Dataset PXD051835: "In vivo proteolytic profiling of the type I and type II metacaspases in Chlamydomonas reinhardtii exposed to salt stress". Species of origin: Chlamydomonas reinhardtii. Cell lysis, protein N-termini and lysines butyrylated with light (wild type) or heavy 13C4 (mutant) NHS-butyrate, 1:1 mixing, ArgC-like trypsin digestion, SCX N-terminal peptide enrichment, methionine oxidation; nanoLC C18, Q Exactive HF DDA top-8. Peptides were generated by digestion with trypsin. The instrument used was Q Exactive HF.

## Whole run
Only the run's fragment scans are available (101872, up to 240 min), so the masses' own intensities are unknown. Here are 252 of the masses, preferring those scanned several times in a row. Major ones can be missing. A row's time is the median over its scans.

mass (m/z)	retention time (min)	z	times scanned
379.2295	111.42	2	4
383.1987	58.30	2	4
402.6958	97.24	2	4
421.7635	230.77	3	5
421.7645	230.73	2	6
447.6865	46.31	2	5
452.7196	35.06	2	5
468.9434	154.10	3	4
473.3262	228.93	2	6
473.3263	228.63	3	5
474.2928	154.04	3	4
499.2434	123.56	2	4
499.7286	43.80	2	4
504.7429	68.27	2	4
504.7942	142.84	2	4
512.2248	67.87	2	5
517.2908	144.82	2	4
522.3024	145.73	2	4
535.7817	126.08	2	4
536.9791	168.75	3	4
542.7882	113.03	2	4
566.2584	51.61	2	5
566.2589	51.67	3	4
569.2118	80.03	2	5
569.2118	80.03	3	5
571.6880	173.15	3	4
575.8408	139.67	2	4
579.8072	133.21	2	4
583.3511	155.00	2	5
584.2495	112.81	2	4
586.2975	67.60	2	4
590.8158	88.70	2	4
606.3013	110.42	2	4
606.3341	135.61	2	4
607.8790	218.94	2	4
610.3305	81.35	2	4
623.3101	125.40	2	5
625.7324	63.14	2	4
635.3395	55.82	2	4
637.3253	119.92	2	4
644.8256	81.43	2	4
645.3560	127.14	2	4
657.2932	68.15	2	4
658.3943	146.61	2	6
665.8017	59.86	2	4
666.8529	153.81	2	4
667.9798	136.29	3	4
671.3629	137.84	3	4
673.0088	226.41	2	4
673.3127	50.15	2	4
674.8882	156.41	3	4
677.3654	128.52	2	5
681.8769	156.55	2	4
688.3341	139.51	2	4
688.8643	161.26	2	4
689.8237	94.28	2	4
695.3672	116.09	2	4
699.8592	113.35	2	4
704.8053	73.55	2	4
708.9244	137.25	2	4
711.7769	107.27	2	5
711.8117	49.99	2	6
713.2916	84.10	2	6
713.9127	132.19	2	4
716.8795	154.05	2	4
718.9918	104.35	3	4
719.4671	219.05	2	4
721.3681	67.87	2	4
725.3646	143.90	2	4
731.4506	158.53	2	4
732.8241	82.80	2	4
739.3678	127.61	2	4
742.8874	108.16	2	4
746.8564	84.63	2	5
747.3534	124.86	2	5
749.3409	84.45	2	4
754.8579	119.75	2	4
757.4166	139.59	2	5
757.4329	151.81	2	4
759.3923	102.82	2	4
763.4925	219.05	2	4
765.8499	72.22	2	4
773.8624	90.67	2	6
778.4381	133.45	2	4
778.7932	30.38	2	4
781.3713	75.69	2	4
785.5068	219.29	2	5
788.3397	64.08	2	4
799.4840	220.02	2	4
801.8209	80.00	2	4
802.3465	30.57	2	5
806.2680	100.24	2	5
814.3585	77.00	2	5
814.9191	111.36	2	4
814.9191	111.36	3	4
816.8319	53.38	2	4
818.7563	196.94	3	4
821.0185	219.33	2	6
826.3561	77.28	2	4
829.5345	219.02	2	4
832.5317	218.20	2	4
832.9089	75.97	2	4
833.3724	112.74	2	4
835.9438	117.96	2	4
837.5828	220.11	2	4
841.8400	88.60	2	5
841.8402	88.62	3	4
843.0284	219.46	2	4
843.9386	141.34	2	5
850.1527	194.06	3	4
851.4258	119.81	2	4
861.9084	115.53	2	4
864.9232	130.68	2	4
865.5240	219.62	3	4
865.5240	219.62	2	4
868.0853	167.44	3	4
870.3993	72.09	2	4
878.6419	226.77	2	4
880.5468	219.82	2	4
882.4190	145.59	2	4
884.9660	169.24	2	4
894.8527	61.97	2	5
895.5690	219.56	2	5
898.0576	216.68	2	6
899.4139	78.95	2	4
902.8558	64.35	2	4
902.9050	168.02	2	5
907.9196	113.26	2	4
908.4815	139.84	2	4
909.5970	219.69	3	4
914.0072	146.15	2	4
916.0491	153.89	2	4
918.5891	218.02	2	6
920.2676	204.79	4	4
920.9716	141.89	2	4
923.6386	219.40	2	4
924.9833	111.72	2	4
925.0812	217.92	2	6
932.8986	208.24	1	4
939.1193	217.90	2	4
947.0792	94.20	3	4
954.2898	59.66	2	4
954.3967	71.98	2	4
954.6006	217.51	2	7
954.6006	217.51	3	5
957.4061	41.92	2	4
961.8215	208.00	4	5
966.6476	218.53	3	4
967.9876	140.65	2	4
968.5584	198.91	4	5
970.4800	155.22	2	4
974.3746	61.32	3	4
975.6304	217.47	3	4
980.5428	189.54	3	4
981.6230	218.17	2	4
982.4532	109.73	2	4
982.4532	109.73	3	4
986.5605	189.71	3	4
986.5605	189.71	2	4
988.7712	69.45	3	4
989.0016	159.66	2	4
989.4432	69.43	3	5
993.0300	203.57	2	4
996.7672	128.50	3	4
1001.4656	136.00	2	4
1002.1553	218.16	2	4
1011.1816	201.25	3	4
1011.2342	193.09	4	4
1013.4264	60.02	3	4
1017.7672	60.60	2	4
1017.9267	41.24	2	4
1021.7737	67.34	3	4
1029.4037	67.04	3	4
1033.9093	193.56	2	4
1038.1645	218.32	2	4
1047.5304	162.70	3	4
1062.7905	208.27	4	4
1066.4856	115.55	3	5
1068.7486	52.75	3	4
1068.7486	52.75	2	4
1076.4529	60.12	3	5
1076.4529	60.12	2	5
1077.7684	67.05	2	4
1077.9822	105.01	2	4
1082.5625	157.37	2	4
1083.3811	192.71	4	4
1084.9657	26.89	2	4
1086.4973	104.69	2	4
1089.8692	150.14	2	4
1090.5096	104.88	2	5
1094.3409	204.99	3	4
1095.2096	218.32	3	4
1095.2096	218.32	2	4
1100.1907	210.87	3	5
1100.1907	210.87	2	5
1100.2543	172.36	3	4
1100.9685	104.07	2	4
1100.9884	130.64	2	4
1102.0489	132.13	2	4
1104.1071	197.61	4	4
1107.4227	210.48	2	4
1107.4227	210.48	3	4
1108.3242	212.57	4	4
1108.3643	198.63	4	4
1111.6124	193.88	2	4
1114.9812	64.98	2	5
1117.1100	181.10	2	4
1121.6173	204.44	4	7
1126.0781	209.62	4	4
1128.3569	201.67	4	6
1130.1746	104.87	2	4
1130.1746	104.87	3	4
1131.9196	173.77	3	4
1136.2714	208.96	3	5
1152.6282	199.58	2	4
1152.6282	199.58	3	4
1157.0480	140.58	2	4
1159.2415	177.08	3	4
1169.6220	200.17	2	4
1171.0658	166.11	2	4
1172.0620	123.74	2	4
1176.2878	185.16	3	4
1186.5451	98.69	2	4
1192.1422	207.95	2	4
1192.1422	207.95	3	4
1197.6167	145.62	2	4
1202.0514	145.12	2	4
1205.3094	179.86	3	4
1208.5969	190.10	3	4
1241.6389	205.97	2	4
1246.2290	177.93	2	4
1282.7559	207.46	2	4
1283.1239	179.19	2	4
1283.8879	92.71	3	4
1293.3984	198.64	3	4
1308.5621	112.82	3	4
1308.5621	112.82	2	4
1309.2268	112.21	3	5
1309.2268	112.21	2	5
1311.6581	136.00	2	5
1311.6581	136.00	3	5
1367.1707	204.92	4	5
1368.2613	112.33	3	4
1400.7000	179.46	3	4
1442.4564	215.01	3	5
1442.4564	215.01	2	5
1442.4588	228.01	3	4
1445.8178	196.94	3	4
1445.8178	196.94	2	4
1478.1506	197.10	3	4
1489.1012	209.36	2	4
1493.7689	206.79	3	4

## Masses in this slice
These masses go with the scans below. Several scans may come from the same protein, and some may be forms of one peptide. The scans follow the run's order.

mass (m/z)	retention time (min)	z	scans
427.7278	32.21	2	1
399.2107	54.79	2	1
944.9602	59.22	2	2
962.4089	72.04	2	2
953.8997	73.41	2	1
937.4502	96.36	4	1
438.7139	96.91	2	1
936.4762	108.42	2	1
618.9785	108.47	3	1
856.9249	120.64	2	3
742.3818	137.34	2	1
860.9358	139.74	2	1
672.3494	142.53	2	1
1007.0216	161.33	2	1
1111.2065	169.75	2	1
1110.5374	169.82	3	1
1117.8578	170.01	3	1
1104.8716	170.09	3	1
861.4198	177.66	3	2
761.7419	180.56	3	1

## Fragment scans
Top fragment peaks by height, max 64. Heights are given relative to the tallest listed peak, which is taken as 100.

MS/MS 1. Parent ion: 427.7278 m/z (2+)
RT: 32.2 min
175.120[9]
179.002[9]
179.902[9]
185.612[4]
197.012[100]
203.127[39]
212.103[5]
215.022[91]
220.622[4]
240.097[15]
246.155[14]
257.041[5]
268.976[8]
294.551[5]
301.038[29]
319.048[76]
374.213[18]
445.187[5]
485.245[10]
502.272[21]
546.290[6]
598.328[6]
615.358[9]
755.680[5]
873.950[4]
Explained peaks:
- 175.12: y1
- 212.10: a2
- 240.10: b2
- 246.16: y2
- 374.21: y3
- 485.25: y4-NH3
- 502.27: y4
- 598.33: y5-NH3
- 615.36: y5
Top candidate: [Gln->pyro-Glu]-QQLQQAR
Posterior probability: 95%
From: Histone deacetylase domain-containing protein (CHLRE_03g162050v5, A0A2K3DWG5)

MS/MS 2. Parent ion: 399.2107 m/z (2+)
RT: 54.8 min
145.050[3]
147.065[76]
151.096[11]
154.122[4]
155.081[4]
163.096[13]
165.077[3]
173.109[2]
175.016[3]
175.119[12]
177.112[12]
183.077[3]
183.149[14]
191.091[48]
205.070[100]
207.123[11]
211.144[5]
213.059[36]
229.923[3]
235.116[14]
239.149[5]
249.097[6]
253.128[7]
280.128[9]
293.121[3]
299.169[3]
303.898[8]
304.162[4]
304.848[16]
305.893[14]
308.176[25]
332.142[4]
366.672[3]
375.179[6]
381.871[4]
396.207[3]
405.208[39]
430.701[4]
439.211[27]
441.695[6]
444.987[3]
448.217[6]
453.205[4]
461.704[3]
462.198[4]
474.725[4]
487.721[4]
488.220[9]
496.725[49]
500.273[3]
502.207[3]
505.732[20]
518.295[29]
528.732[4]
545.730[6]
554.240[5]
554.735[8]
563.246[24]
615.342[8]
Explained peaks:
- 155.08: a2
- 175.12: y1
- 183.08: b2
- 280.13: b3
- 299.17: y5-H2O++
- 304.16: y2
- 308.18: y5++
- 405.21: y3
- 518.30: y4
- 615.34: y5
Top candidate: [Gln->pyro-Glu]-QAPLTER
Posterior probability: 99%
From: OCRE domain-containing protein (CHLRE_04g221350v5, A0A2K3DUA0)

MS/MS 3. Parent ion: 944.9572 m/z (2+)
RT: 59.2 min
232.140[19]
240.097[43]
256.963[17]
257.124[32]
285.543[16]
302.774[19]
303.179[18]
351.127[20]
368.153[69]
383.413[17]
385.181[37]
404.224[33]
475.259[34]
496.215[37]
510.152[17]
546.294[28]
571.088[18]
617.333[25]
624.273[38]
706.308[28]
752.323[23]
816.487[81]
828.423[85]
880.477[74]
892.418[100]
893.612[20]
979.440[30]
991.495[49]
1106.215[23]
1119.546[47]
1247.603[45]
Explained peaks:
- 232.14: y2
- 240.10: b2-NH3
- 257.12: b2
- 303.18: y3
- 368.15: b3-NH3
- 385.18: b3
- 404.22: y4
- 475.26: y5
- 496.22: b4-NH3
- 546.29: y6
- 617.33: y7
- 624.27: b5-NH3
- 752.32: b6-NH3
- 828.42: y10-CH4SO
- 892.42: y10
- 979.44: b8-NH3
- 991.50: y11
- 1119.55: y12
- 1247.60: y13
Top candidate: QQQQQQQVGM[Oxidation]AAAATAGR via the M+1 peak
Posterior probability: 98%
From: Polymerase nucleotidyl transferase domain-containing protein (CHLRE_12g552650v5, A0A2K3D616)

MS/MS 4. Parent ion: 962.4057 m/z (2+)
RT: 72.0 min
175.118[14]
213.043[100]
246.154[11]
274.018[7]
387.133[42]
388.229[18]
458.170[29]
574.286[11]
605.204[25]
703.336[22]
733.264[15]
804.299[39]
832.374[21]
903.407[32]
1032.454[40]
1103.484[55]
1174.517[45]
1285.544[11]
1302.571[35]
Explained peaks:
- 175.12: y1
- 246.15: y2
- 387.13: b3-NH3
- 388.23: y4
- 458.17: b4-NH3
- 574.29: y6
- 605.20: b5-NH3
- 703.34: y7
- 733.26: b6-NH3
- 804.30: b7-NH3
- 832.37: y8
- 903.41: y9
- 1032.45: y10
- 1103.48: y11
- 1174.52: y12
- 1285.54: y13-NH3
- 1302.57: y13
Top candidate: QQM[Oxidation]AM[Oxidation]QAAEAEEADAAAR
Posterior probability: 90%
From: Histone deacetylase domain-containing protein (CHLRE_03g162050v5, A0A2K3DWG5)

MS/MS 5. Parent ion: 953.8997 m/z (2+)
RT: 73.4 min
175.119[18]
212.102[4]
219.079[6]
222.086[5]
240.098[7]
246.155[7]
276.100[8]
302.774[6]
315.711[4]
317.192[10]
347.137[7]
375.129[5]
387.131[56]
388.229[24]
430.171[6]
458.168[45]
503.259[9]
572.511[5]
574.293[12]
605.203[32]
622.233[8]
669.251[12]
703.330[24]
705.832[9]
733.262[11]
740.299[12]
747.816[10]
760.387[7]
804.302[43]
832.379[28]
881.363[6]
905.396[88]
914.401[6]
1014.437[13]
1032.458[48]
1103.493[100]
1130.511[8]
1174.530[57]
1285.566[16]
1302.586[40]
Against scan 4, this peptide measures about 17.01 Da lighter. Recurring here: that scan's y4, y6, y7, y8, y10, y11, y12 and y13.
Explained peaks:
- 175.12: y1
- 212.10: a2
- 219.08: int(M[Oxidation]A)
- 222.09: b2-H2O
- 240.10: b2
- 246.16: y2
- 276.10: int(QM[Oxidation])
- 317.19: y3
- 347.14: int(QM[Oxidation]A)
- 387.13: b3
- 388.23: y4
- 430.17: a4
- 458.17: b4
- 503.26: y5
- 574.29: y6
- 605.20: b5
- 703.33: y7
- 733.26: b6
- 740.30: b7-CH4SO
- 804.30: b7
- 832.38: y8
- 1014.44: y10-H2O
- 1032.46: y10
- 1103.49: y11
- 1174.53: y12
- 1285.57: y13-NH3
- 1302.59: y13
Top candidate: [Gln->pyro-Glu]-QQM[Oxidation]AM[Oxidation]QAAEAEEADAAAR
Posterior probability: 99%
From: Histone deacetylase domain-containing protein (CHLRE_03g162050v5, A0A2K3DWG5)

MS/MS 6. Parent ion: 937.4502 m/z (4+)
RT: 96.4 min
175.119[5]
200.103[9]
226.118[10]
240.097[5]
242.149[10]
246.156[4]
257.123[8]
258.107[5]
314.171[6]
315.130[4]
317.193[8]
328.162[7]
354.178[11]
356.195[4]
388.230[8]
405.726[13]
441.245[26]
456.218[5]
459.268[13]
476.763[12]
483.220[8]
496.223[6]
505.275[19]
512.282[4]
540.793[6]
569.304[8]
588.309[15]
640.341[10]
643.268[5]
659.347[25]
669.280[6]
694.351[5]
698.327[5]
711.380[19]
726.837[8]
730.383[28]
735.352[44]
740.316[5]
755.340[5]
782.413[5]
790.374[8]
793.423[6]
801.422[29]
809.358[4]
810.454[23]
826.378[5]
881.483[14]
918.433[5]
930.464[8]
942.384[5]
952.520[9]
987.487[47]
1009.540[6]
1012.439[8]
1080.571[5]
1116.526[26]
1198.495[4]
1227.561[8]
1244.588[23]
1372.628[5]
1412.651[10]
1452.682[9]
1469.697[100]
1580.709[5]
Explained peaks:
- 175.12: y1
- 200.10: int(QA)
- 226.12: int(QP)
- 240.10: int(QE-H2O)
- 242.15: b2
- 246.16: y2
- 257.12: int(QQ)
- 258.11: int(QE)
- 315.13: int(QEG)
- 317.19: y3
- 328.16: int(QAQ)
- 354.18: int(QQP)
- 388.23: y4
- 441.25: b4
- 456.22: int(QAQQ)
- 459.27: y5
- 483.22: int(PQQE)
- 569.30: b5
- 588.31: y6
- 640.34: b6
- 659.35: y7
- 669.28: int(PQQEGE)
- 694.35: b7-NH3
- 711.38: b7
- 726.84: y15-NH3++
- 730.38: y8
- 735.35: y15++
- 790.37: y16-H2O++
- 793.42: b8-NH3
- 801.42: y9
- 810.45: b8
- 881.48: b9
- 918.43: y18-H2O++
- 930.46: y10
- 952.52: b10
- 987.49: y11
- 1009.54: b11
- 1080.57: b12
- 1116.53: y12
- 1227.56: y13-NH3
- 1244.59: y13
- 1469.70: y15
Top candidate: LQAQQAAVAAGAADGEAGNQAQQQPQQEGEAAAEAAAAR
Posterior probability: 99%
From: OCRE domain-containing protein (CHLRE_04g221350v5, A0A2K3DUA0)

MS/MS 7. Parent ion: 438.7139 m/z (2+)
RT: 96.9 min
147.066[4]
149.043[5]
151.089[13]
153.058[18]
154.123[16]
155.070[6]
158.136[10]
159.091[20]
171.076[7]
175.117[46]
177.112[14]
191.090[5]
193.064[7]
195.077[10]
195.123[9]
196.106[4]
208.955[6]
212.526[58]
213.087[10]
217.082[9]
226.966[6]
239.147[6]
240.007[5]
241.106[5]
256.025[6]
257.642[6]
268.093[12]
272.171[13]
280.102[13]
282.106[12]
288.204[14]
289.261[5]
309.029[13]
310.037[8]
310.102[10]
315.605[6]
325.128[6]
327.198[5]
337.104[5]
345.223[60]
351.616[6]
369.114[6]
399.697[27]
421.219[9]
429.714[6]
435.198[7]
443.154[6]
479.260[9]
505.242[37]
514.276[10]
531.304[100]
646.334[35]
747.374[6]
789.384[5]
Explained peaks:
- 159.09: imm W
- 175.12: y1
- 213.09: b2-H2O
- 217.08: int(TD)
- 257.64: y4-NH3++
- 288.20: y2
- 345.22: y3
- 429.71: prec-H2O++
- 514.28: y4-NH3
- 531.30: y4
- 646.33: y5
- 747.37: y6
Top candidate: [Acetyl]-STDWGLR
Posterior probability: 98%
From: HNH nuclease domain-containing protein (CHLRE_09g403900v5, A8J1M7)

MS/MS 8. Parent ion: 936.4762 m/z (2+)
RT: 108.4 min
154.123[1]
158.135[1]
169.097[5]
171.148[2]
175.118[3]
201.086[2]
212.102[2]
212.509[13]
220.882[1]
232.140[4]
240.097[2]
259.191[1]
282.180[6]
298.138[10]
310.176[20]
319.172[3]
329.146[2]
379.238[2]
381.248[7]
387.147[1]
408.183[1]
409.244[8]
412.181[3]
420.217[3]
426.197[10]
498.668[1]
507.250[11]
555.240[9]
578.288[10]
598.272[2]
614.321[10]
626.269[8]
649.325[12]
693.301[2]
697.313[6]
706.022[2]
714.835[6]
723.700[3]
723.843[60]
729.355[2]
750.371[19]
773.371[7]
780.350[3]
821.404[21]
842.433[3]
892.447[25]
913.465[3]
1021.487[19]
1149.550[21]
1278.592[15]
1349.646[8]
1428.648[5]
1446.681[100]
Explained peaks:
- 169.10: int(PA)
- 175.12: y1
- 201.09: int(AE)
- 232.14: y2
- 298.14: int(PAE)
- 310.18: b3-NH3
- 319.17: y3
- 329.15: int(AEQ)
- 387.15: int(EQE)
- 409.24: b4-NH3
- 420.22: y4
- 426.20: int(PAEQ)
- 507.25: y5
- 555.24: int(PAEQE)
- 578.29: y6
- 649.33: y7
- 714.84: y15-H2O++
- 723.84: y15++
- 750.37: y8
- 773.37: y16++
- 821.40: y9
- 892.45: y10
- 1021.49: y11
- 1149.55: y12
- 1278.59: y13
- 1446.68: y15
Top candidate: QVVVPAEQEAATAASTSGR
Posterior probability: 99%
From: Serine aminopeptidase S33 domain-containing protein (CHLRE_17g718600v5, A0A2K3CQ50)

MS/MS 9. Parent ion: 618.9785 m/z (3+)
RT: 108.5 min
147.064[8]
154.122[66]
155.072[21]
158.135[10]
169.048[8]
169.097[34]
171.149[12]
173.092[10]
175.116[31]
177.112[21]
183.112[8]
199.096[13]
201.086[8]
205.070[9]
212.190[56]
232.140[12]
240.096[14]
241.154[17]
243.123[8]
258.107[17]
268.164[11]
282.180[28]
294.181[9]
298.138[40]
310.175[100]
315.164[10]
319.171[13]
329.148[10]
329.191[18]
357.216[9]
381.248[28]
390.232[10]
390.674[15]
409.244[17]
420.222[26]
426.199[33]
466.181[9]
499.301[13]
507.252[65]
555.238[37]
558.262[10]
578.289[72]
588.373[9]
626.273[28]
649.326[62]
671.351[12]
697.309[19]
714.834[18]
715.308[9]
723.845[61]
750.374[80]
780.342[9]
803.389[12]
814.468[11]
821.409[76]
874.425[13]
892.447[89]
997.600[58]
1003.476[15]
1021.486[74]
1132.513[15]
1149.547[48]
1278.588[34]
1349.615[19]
Against scan 8, the neutral mass is about 17.02 Da lighter. Recurring here: scan 8's y7, y8, y9, y10, y11, y12, y13 and y15++.
Explained peaks:
- 169.10: int(PA)
- 173.09: int(AT)
- 175.12: y1
- 183.11: a2
- 201.09: int(AE)
- 232.14: y2
- 240.10: int(EQ-H2O)
- 258.11: int(EQ)
- 268.16: int(VPA)
- 282.18: a3
- 298.14: int(PAE)
- 310.18: b3
- 315.16: int(AATA)
- 319.17: y3
- 329.15: int(AEQ)
- 381.25: a4
- 409.24: b4
- 420.22: y4
- 426.20: int(PAEQ)
- 507.25: y5
- 555.24: int(PAEQE)
- 578.29: y6
- 626.27: int(PAEQEA)
- 649.33: y7
- 714.83: y15-H2O++
- 723.85: y15++
- 750.37: y8
- 803.39: y9-H2O
- 821.41: y9
- 874.43: y10-H2O
- 892.45: y10
- 1003.48: y11-H2O
- 1021.49: y11
- 1132.51: y12-NH3
- 1149.55: y12
- 1278.59: y13
- 1349.62: y14
Top candidate: [Gln->pyro-Glu]-QVVVPAEQEAATAASTSGR
Posterior probability: 99%
From: Serine aminopeptidase S33 domain-containing protein (CHLRE_17g718600v5, A0A2K3CQ50)

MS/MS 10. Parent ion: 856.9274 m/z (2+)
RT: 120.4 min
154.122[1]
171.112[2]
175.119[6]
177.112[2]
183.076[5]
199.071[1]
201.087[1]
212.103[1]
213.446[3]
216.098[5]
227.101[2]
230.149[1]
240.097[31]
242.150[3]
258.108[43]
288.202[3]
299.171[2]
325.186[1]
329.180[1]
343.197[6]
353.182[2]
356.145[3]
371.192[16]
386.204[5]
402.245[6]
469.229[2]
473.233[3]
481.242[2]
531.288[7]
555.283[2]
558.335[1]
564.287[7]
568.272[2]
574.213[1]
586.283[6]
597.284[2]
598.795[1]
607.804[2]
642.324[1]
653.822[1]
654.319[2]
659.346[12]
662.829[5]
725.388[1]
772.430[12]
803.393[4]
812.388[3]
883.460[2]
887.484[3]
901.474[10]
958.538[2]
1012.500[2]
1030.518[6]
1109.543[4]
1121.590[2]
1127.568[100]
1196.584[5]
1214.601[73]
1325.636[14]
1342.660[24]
Explained peaks:
- 171.11: int(GL)
- 175.12: y1
- 183.08: b2-H2O
- 201.09: b2
- 216.10: int(QS)
- 227.10: int(PE)
- 240.10: b3-H2O
- 242.15: int(LQ)
- 258.11: b3
- 288.20: y2
- 299.17: int(GLQ)
- 329.18: int(LQS)
- 343.20: a4
- 353.18: b4-H2O
- 356.15: int(PEE)
- 371.19: b4
- 386.20: int(SGLQ)
- 402.25: y3
- 469.23: int(PEEL)
- 481.24: b5-H2O
- 531.29: y4
- 555.28: y9-H2O++
- 564.29: y9++
- 568.27: b6-H2O
- 586.28: b6
- 597.28: int(PEELQ)
- 598.80: y10-H2O++
- 607.80: y10++
- 642.32: y5-NH3
- 659.35: y5
- 662.83: y11-H2O++
- 772.43: y6
- 883.46: y7-H2O
- 901.47: y7
- 1012.50: y8-H2O
- 1030.52: y8
- 1127.57: y9
- 1196.58: y10-H2O
- 1214.60: y10
- 1325.64: y11-NH3
- 1342.66: y11
Top candidate: [Acetyl]-ASGLQSPEELQENLR
Posterior probability: 99%
From: Survival of motor neuron-related-splicing factor 30 (CHLRE_02g106550v5, A0A2K3E2P1)

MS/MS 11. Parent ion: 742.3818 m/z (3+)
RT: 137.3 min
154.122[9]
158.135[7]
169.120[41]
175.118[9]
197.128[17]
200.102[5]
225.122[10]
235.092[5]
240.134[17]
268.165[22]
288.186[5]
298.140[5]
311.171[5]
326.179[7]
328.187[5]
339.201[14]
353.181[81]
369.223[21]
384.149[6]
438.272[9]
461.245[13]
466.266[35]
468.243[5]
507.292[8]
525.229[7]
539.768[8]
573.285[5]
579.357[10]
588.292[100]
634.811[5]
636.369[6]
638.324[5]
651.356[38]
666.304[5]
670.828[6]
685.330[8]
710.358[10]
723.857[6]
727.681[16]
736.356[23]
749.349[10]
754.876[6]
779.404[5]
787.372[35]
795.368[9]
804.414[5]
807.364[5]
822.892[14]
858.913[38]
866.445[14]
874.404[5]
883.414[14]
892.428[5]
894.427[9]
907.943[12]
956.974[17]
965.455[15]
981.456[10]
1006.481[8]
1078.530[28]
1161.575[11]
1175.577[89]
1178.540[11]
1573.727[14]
Explained peaks:
- 175.12: y1
- 197.13: a2
- 200.10: int(AQ)
- 225.12: b2
- 326.18: y6++
- 353.18: b3
- 369.22: y3
- 438.27: a4
- 466.27: b4
- 525.23: int(PPDSQ)
- 539.77: y10++
- 579.36: b5
- 588.29: y11++
- 636.37: b6
- 651.36: y6
- 779.40: y7
- 866.45: y8
- 1078.53: y10
- 1175.58: y11
Top candidate: [Gln->pyro-Glu]-QLQLLGSGAAQPPDSQPGQPPR
Posterior probability: 99%
From: Small ribosomal subunit protein mS29 (CHLRE_03g176700v5, A0A2K3DXG4)

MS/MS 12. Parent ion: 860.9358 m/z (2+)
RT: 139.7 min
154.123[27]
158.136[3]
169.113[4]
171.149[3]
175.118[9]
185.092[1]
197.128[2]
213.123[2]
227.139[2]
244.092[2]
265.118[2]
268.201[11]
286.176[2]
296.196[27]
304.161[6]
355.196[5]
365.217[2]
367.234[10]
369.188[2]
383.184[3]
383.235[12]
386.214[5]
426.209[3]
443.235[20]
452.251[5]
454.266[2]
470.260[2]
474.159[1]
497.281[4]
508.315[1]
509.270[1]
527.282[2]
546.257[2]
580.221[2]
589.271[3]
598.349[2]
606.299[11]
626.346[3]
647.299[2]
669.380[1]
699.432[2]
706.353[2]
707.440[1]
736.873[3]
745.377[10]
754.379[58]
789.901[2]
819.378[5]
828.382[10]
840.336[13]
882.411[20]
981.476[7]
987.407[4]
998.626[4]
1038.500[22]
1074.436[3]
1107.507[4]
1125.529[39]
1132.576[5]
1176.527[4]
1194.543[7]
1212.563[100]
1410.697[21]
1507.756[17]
Explained peaks:
- 175.12: y1
- 268.20: int(PK[Butyryl]-CO)
- 286.18: int(K[Butyryl]S)
- 296.20: int(PK[Butyryl])
- 367.23: int(APK[Butyryl])
- 369.19: y3-NH3
- 386.21: y3
- 426.21: y4-NH3
- 443.24: y4
- 454.27: int(APK[Butyryl]S)
- 470.26: int(PK[Butyryl]SS)
- 527.28: int(PK[Butyryl]SSG)
- 589.27: y5-NH3
- 606.30: y5
- 626.35: int(PK[Butyryl]SSGV)
- 745.38: y13-H2O++
- 754.38: y13++
- 789.90: y14++
- 882.41: y7
- 981.48: y8
- 1038.50: y9
- 1125.53: y10
- 1194.54: y11-H2O
- 1212.56: y11
- 1410.70: y12
- 1507.76: y13
Top candidate: AAAPK[Butyryl]SSGVEFYGPNR
Posterior probability: 90%
From: Chlorophyll a-b binding protein of LHCII type I, chloroplastic (cabII-1, P14273)

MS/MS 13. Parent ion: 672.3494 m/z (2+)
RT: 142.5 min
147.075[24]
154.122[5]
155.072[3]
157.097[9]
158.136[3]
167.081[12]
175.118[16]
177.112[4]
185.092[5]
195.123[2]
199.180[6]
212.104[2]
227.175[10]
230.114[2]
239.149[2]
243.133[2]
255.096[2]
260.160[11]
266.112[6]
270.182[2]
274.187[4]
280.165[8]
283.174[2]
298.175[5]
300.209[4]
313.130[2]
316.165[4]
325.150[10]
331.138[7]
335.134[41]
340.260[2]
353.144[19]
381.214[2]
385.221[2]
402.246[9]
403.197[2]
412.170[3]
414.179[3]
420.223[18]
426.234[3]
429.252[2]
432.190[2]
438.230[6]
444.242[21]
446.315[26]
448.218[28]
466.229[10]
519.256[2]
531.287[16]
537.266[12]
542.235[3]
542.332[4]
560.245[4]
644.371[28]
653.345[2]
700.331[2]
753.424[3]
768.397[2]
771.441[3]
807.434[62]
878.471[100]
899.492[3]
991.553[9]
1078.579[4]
Explained peaks:
- 157.10: int(PS-CO)
- 167.08: int(PS-H2O)
- 175.12: y1
- 185.09: int(PS)
- 243.13: int(LE)
- 266.11: b3
- 274.19: y2
- 280.17: int(PSL-H2O)
- 298.18: int(PSL)
- 325.15: a4
- 335.13: b4-H2O
- 353.14: b4
- 385.22: y3-NH3
- 402.25: y3
- 448.22: b5-H2O
- 466.23: b5
- 519.26: b6-H2O
- 531.29: y4
- 537.27: b6
- 644.37: y5
- 700.33: b7
- 807.43: y6
- 878.47: y7
- 991.55: y8
- 1078.58: y9
Top candidate: [Gln->pyro-Glu]-QGPSLAYLEQVR
Posterior probability: 99%
From: Nucleolar GTP-binding protein 1 (CHLRE_10g459500v5, A0A2K3DBT0)

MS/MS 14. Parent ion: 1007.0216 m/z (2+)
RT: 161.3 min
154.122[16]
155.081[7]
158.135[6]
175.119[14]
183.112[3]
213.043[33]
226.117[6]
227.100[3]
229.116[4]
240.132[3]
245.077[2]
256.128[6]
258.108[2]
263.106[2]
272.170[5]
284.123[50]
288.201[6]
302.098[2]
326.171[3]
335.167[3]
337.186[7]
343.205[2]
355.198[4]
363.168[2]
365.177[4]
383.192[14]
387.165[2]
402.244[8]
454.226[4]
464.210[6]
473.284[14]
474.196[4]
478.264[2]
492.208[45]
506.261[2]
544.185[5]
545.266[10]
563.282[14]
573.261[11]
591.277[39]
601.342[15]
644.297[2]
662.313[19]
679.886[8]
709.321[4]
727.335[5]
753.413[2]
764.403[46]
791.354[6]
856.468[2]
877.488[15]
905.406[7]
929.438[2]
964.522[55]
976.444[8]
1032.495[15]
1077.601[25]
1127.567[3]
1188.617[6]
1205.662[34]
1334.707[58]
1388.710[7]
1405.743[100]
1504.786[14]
Explained peaks:
- 155.08: int(PG)
- 175.12: y1
- 226.12: b2
- 227.10: int(PE)
- 229.12: int(EV)
- 258.11: int(EQ)
- 284.12: int(GPE)
- 288.20: y2
- 326.17: int(PEV)
- 363.17: b4-NH3
- 383.19: int(GPEV)
- 402.24: y3
- 473.28: y4
- 492.21: b5-NH3
- 591.28: b6-NH3
- 601.34: y5
- 662.31: b7-NH3
- 764.40: y6
- 791.35: b8-NH3
- 877.49: y7
- 964.52: y8
- 1032.50: b10-NH3
- 1077.60: y9
- 1188.62: y10-NH3
- 1205.66: y10
- 1334.71: y11
- 1388.71: y12-NH3
- 1405.74: y12
- 1504.79: y13
Top candidate: QPGPEVAEQLSIYQANLR
Posterior probability: 99%
From: Cilia- and flagella-associated protein 58 (CFAP58, A8HUA1)

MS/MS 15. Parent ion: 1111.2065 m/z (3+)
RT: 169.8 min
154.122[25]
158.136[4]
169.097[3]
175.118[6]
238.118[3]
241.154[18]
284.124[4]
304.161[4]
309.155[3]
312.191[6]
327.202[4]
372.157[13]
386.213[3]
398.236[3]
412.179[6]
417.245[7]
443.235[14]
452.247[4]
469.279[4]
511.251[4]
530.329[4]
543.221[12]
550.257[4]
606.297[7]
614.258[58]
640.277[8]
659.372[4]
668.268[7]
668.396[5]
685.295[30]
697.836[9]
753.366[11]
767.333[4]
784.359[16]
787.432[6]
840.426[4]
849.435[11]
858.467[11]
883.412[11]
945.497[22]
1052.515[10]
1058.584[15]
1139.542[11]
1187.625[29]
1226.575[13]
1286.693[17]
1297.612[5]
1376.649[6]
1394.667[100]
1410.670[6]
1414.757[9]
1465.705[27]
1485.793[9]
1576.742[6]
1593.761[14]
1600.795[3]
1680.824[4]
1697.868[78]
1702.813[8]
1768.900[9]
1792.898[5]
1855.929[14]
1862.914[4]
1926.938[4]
Explained peaks:
- 169.10: int(AP)
- 175.12: y1
- 284.12: int(APD)
- 304.16: y2
- 372.16: b3-H2O
- 412.18: int(PDAQ)
- 417.25: y3
- 511.25: int(PDAQV)
- 530.33: y4
- 543.22: b5-H2O
- 614.26: b6-H2O
- 659.37: y5
- 685.30: b7-H2O
- 784.36: b8-H2O
- 787.43: y6
- 840.43: y15-H2O++
- 849.44: y15++
- 858.47: y7
- 945.50: y8
- 1058.58: y9
- 1187.63: y10
- 1286.69: y11
- 1414.76: y12
- 1485.79: y13
- 1680.82: y15-NH3
- 1697.87: y15
- 1768.90: y16
- 1855.93: y17
Top candidate: Q[Deamidated]LM[Oxidation]GNAAVVADESTASAPDAQVELSAQEILER via the M+1 peak
Posterior probability: 70%
Other possibilities: QLM[Oxidation]GNAAVVADESTASAPDAQVELSAQEILER via the M+2 peak (prob. 10%); QLM[Oxidation]GN[Deamidated]AAVVADESTASAPDAQVELSAQEILER via the M+1 peak (prob. 5%)
The 1 Da shift has two readings: isotope or deamidation.
From: Protein phosphatase (CHLRE_06g256300v5, A8HY41)

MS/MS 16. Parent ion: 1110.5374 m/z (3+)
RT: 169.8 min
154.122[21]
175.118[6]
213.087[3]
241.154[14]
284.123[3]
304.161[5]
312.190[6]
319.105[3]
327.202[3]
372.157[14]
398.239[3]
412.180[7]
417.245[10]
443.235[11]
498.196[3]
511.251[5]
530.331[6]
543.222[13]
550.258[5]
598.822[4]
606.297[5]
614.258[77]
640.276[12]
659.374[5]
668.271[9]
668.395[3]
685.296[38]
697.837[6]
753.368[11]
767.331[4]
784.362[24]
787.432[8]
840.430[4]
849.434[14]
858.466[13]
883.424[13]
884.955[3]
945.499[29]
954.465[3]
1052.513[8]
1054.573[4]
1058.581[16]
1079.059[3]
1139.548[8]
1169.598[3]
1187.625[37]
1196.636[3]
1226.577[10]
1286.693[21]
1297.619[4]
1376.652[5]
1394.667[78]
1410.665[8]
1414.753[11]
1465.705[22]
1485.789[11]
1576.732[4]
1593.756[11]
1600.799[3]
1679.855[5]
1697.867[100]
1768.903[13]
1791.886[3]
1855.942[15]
Explained peaks:
- 175.12: y1
- 213.09: int(PD)
- 284.12: int(APD)
- 304.16: y2
- 319.11: int(M[Oxidation]GN)
- 372.16: b3-NH3
- 412.18: int(PDAQ)
- 417.25: y3
- 511.25: int(PDAQV)
- 530.33: y4
- 543.22: b5-NH3
- 614.26: b6-NH3
- 659.37: y5
- 685.30: b7-NH3
- 784.36: b8-NH3
- 787.43: y6
- 840.43: y15-H2O++
- 849.43: y15++
- 858.47: y7
- 884.96: y16++
- 945.50: y8
- 954.47: b10-NH3
- 1058.58: y9
- 1187.63: y10
- 1286.69: y11
- 1414.75: y12
- 1485.79: y13
- 1679.86: y15-H2O
- 1697.87: y15
- 1768.90: y16
- 1855.94: y17
Top candidate: QLM[Oxidation]GNAAVVADESTASAPDAQVELSAQEILER
Posterior probability: 99%
From: Protein phosphatase (CHLRE_06g256300v5, A8HY41)

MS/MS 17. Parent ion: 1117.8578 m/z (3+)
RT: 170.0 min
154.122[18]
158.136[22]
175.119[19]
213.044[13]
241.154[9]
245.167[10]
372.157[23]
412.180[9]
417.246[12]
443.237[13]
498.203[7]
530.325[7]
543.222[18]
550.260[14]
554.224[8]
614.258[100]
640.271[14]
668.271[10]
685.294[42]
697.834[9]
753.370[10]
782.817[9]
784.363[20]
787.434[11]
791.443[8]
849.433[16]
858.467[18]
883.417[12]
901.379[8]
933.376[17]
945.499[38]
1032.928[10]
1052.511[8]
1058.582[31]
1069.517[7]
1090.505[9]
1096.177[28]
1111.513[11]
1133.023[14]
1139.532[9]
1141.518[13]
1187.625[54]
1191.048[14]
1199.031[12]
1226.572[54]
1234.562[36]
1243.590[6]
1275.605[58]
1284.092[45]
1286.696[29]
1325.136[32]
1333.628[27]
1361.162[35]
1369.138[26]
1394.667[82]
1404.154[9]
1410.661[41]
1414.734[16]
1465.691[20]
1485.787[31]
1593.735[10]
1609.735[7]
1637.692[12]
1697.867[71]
Compared with scan 16, this peptide measures about 21.96 Da heavier. The peaks in common include scan 16's y8, y9, y10, y11, y12, y13, y15 and y15++.
Explained peaks:
- 175.12: y1
- 412.18: int(PDAQ)
- 417.25: y3
- 530.33: y4
- 787.43: y6
- 849.43: y15++
- 858.47: y7
- 945.50: y8
- 1052.51: b11-H2O
- 1058.58: y9
- 1133.02: y21-NH3++
- 1141.52: y21++
- 1187.63: y10
- 1199.03: y22++
- 1234.56: y23++
- 1284.09: y24++
- 1286.70: y11
- 1333.63: y25++
- 1369.14: y26++
- 1414.73: y12
- 1485.79: y13
- 1637.69: b17-NH3
- 1697.87: y15
Top candidate: QLMGNAAVVADESTASAPDAQVELSAQEILER + a calcium ion in place of two protons (+37.947 Da) (site open)
Posterior probability: 90%
From: Protein phosphatase (CHLRE_06g256300v5, A8HY41)

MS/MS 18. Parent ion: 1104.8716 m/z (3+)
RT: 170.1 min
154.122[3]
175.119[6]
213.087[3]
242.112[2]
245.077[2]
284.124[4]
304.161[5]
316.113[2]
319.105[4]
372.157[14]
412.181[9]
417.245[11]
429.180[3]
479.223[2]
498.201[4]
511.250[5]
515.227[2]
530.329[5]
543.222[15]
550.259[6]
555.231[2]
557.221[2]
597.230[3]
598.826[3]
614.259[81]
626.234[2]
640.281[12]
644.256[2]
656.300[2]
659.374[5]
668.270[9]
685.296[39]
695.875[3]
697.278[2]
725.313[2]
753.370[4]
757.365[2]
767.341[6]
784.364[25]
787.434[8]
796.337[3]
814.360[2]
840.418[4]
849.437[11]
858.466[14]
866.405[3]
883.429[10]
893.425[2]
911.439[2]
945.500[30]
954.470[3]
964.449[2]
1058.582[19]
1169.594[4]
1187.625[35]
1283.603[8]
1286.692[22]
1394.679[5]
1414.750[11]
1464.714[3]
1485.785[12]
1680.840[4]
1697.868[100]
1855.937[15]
Against scan 16, the neutral mass is about 17.00 Da lighter. Shared peaks include that scan's y9, y10, y11, y12, y13, y15, y15++ and y17.
Explained peaks:
- 175.12: y1
- 213.09: int(PD)
- 245.08: int(DE)
- 284.12: int(APD)
- 304.16: y2
- 316.11: int(ADE)
- 319.11: int(M[Oxidation]GN)
- 372.16: b3
- 412.18: int(PDAQ)
- 417.25: y3
- 429.18: b4
- 479.22: b5-CH4SO
- 511.25: int(PDAQV)
- 515.23: a5
- 530.33: y4
- 543.22: b5
- 550.26: b6-CH4SO
- 597.23: b6-NH3
- 614.26: b6
- 659.37: y5
- 668.27: b7-NH3
- 685.30: b7
- 767.34: b8-NH3
- 784.36: b8
- 787.43: y6
- 849.44: y15++
- 858.47: y7
- 866.41: b9-NH3
- 883.43: b9
- 945.50: y8
- 954.47: b10
- 1058.58: y9
- 1187.63: y10
- 1286.69: y11
- 1414.75: y12
- 1485.79: y13
- 1680.84: y15-NH3
- 1697.87: y15
- 1855.94: y17
Top candidate: [Gln->pyro-Glu]-QLM[Oxidation]GNAAVVADESTASAPDAQVELSAQEILER
Posterior probability: 99%
From: Protein phosphatase (CHLRE_06g256300v5, A8HY41)

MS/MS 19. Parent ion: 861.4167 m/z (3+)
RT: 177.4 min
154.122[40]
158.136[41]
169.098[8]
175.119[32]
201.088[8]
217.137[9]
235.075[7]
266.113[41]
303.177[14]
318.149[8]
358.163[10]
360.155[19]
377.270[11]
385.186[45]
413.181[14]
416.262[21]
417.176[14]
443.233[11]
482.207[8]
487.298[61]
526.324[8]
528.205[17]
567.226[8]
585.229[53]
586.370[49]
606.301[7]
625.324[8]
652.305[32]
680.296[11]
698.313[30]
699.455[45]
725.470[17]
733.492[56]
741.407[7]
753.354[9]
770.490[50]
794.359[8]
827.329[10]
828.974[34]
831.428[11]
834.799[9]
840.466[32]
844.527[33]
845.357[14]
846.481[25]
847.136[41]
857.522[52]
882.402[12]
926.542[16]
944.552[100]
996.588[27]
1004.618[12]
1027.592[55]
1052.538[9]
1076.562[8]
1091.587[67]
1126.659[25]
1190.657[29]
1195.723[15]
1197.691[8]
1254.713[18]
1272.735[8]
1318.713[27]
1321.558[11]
Explained peaks:
- 175.12: y1
- 235.08: int(M[Oxidation]S)
- 266.11: b3
- 303.18: y2
- 318.15: int(GLM[Oxidation])
- 360.16: int(PFD)
- 385.19: a4
- 413.18: b4
- 416.26: y3
- 417.18: int(GPFD)
- 487.30: y4
- 528.21: b5
- 567.23: b6-H2O
- 585.23: b6
- 586.37: y5
- 680.30: b7-H2O
- 698.31: b7
- 699.46: y6
- 770.49: y7
- 827.33: b8-H2O
- 845.36: b8
- 857.52: y8
- 926.54: y9-H2O
- 944.55: y9
- 1027.59: y10-CH4SO
- 1091.59: y10
- 1126.66: y11-CH4SO
- 1190.66: y11
- 1197.69: y12-CH4SO
- 1254.71: y13-CH4SO
- 1318.71: y13
- 1321.56: b13
Top candidate: [Gln->pyro-Glu]-QGPFDGLM[Oxidation]GFSQGAVM[Oxidation]SSALVALQR
Posterior probability: 99%
From: Serine hydrolase domain-containing protein (CHLRE_11g467682v5, A0A2K3D7P5)

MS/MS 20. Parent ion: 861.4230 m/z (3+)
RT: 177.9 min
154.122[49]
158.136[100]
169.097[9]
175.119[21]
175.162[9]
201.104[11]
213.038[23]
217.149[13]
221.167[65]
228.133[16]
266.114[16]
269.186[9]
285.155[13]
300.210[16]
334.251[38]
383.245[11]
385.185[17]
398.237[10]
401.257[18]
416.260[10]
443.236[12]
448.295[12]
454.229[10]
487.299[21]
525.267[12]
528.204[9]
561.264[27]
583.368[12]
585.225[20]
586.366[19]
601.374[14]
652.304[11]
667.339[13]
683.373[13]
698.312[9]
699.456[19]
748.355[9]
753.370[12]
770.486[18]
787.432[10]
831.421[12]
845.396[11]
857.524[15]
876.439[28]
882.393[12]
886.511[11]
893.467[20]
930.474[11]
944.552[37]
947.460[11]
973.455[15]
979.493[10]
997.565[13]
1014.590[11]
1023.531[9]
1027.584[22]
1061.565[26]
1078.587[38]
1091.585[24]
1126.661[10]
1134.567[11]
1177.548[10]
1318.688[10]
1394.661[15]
Same precursor as scan 19 and at about the same time. Recurring here: scan 19's y3, y4, y5, y6, y7, y8, y9 and y10.
Explained peaks:
- 175.12: y1
- 228.13: int(GAV)
- 266.11: b3
- 416.26: y3
- 487.30: y4
- 528.20: b5
- 585.23: b6
- 586.37: y5
- 698.31: b7
- 699.46: y6
- 770.49: y7
- 857.52: y8
- 944.55: y9
- 1027.58: y10-CH4SO
- 1091.59: y10
- 1126.66: y11-CH4SO
Top candidate: [Gln->pyro-Glu]-QGPFDGLM[Oxidation]GFSQGAVM[Oxidation]SSALVALQR
Posterior probability: 90%
From: Serine hydrolase domain-containing protein (CHLRE_11g467682v5, A0A2K3D7P5)

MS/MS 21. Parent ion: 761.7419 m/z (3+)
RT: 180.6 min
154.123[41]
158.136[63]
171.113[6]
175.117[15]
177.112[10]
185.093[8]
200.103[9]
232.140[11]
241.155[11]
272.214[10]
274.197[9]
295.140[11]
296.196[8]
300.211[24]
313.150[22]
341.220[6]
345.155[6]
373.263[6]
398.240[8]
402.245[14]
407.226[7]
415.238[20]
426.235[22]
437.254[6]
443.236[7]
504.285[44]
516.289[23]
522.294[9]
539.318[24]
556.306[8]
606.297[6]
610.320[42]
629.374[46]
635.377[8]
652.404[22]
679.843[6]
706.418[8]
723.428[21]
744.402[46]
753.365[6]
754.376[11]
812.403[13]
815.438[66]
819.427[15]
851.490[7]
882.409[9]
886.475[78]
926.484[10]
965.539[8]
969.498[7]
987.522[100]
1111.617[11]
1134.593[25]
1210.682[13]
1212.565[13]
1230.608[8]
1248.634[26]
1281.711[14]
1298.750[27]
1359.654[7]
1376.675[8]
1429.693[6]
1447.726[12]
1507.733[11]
Explained peaks:
- 171.11: int(GL)
- 175.12: y1
- 185.09: b2
- 200.10: int(AQ)
- 232.14: y2
- 295.14: int(PTN-H2O)
- 313.15: int(PTN)
- 341.22: int(NLL)
- 398.24: int(LNGL)
- 402.25: y4
- 426.24: int(PTNL)
- 516.29: y5
- 539.32: int(PTNLL)
- 610.32: b6
- 629.37: y6
- 652.40: int(PTNLLL)
- 679.84: y13-H2O++
- 744.40: y7
- 815.44: y8
- 886.48: y9
- 987.52: y10
- 1134.59: y11
- 1248.63: y12
- 1359.65: y13-NH3
- 1447.73: y14
Top candidate: [Acetyl]-AAPTNLLLAQNFTAADLNGLGR
Posterior probability: 99%
From: Uncharacterized protein (CHLRE_17g726200v5, A0A2K3CQM5)

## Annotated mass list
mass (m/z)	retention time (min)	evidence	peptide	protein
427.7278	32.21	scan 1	[Gln->pyro-Glu]-QQLQQAR	Histone deacetylase domain-containing protein (A0A2K3DWG5)
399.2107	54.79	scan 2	[Gln->pyro-Glu]-QAPLTER	OCRE domain-containing protein (A0A2K3DUA0)
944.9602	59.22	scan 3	QQQQQQQVGM[Oxidation]AAAATAGR via the M+1 peak	Polymerase nucleotidyl transferase domain-containing protein (A0A2K3D616)
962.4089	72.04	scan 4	QQM[Oxidation]AM[Oxidation]QAAEAEEADAAAR	Histone deacetylase domain-containing protein (A0A2K3DWG5)
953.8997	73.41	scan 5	[Gln->pyro-Glu]-QQM[Oxidation]AM[Oxidation]QAAEAEEADAAAR	Histone deacetylase domain-containing protein (A0A2K3DWG5)
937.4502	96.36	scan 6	LQAQQAAVAAGAADGEAGNQAQQQPQQEGEAAAEAAAAR	OCRE domain-containing protein (A0A2K3DUA0)
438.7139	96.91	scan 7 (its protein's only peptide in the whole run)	[Acetyl]-STDWGLR	HNH nuclease domain-containing protein (A8J1M7) (rests on one peptide)
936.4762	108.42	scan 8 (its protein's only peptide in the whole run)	QVVVPAEQEAATAASTSGR	Serine aminopeptidase S33 domain-containing protein (A0A2K3CQ50) (rests on one peptide)
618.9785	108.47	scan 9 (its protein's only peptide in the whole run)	[Gln->pyro-Glu]-QVVVPAEQEAATAASTSGR	Serine aminopeptidase S33 domain-containing protein (A0A2K3CQ50) (rests on one peptide)
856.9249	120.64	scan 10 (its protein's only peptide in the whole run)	[Acetyl]-ASGLQSPEELQENLR	Survival of motor neuron-related-splicing factor 30 (A0A2K3E2P1) (rests on one peptide)
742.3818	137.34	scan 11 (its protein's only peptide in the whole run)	[Gln->pyro-Glu]-QLQLLGSGAAQPPDSQPGQPPR	Small ribosomal subunit protein mS29 (A0A2K3DXG4) (rests on one peptide)
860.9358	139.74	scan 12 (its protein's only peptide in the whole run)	AAAPK[Butyryl]SSGVEFYGPNR	cabII-1 (rests on one peptide)
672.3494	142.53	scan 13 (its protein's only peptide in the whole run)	[Gln->pyro-Glu]-QGPSLAYLEQVR	Nucleolar GTP-binding protein 1 (A0A2K3DBT0) (rests on one peptide)
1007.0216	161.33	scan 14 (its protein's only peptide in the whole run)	QPGPEVAEQLSIYQANLR	CFAP58 (rests on one peptide)
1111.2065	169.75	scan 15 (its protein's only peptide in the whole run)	Q[Deamidated]LM[Oxidation]GNAAVVADESTASAPDAQVELSAQEILER via the M+1 peak (uncertain)	Protein phosphatase (A8HY41) (rests on one peptide)
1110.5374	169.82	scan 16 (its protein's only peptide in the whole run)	QLM[Oxidation]GNAAVVADESTASAPDAQVELSAQEILER	Protein phosphatase (A8HY41) (rests on one peptide)
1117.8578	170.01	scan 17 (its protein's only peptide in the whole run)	QLMGNAAVVADESTASAPDAQVELSAQEILER with a calcium ion in place of two protons (+37.947 Da); the site is not settled	Protein phosphatase (A8HY41) (rests on one peptide)
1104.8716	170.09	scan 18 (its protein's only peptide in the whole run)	[Gln->pyro-Glu]-QLM[Oxidation]GNAAVVADESTASAPDAQVELSAQEILER	Protein phosphatase (A8HY41) (rests on one peptide)
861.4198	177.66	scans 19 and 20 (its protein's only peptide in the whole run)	[Gln->pyro-Glu]-QGPFDGLM[Oxidation]GFSQGAVM[Oxidation]SSALVALQR	Serine hydrolase domain-containing protein (A0A2K3D7P5) (rests on one peptide)
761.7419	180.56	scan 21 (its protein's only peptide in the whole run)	[Acetyl]-AAPTNLLLAQNFTAADLNGLGR	Uncharacterized protein (A0A2K3CQM5) (rests on one peptide)

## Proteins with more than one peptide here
- Scans 1, 4 and 5: 2 peptides of Histone deacetylase domain-containing protein (CHLRE_03g162050v5, A0A2K3DWG5). These scans cover residues 233-239 and 673-690 of its 869 residues.
- Scans 2 and 6: 2 peptides of OCRE domain-containing protein (CHLRE_04g221350v5, A0A2K3DUA0). These scans cover residues 188-194 and 245-283 of its 556 residues.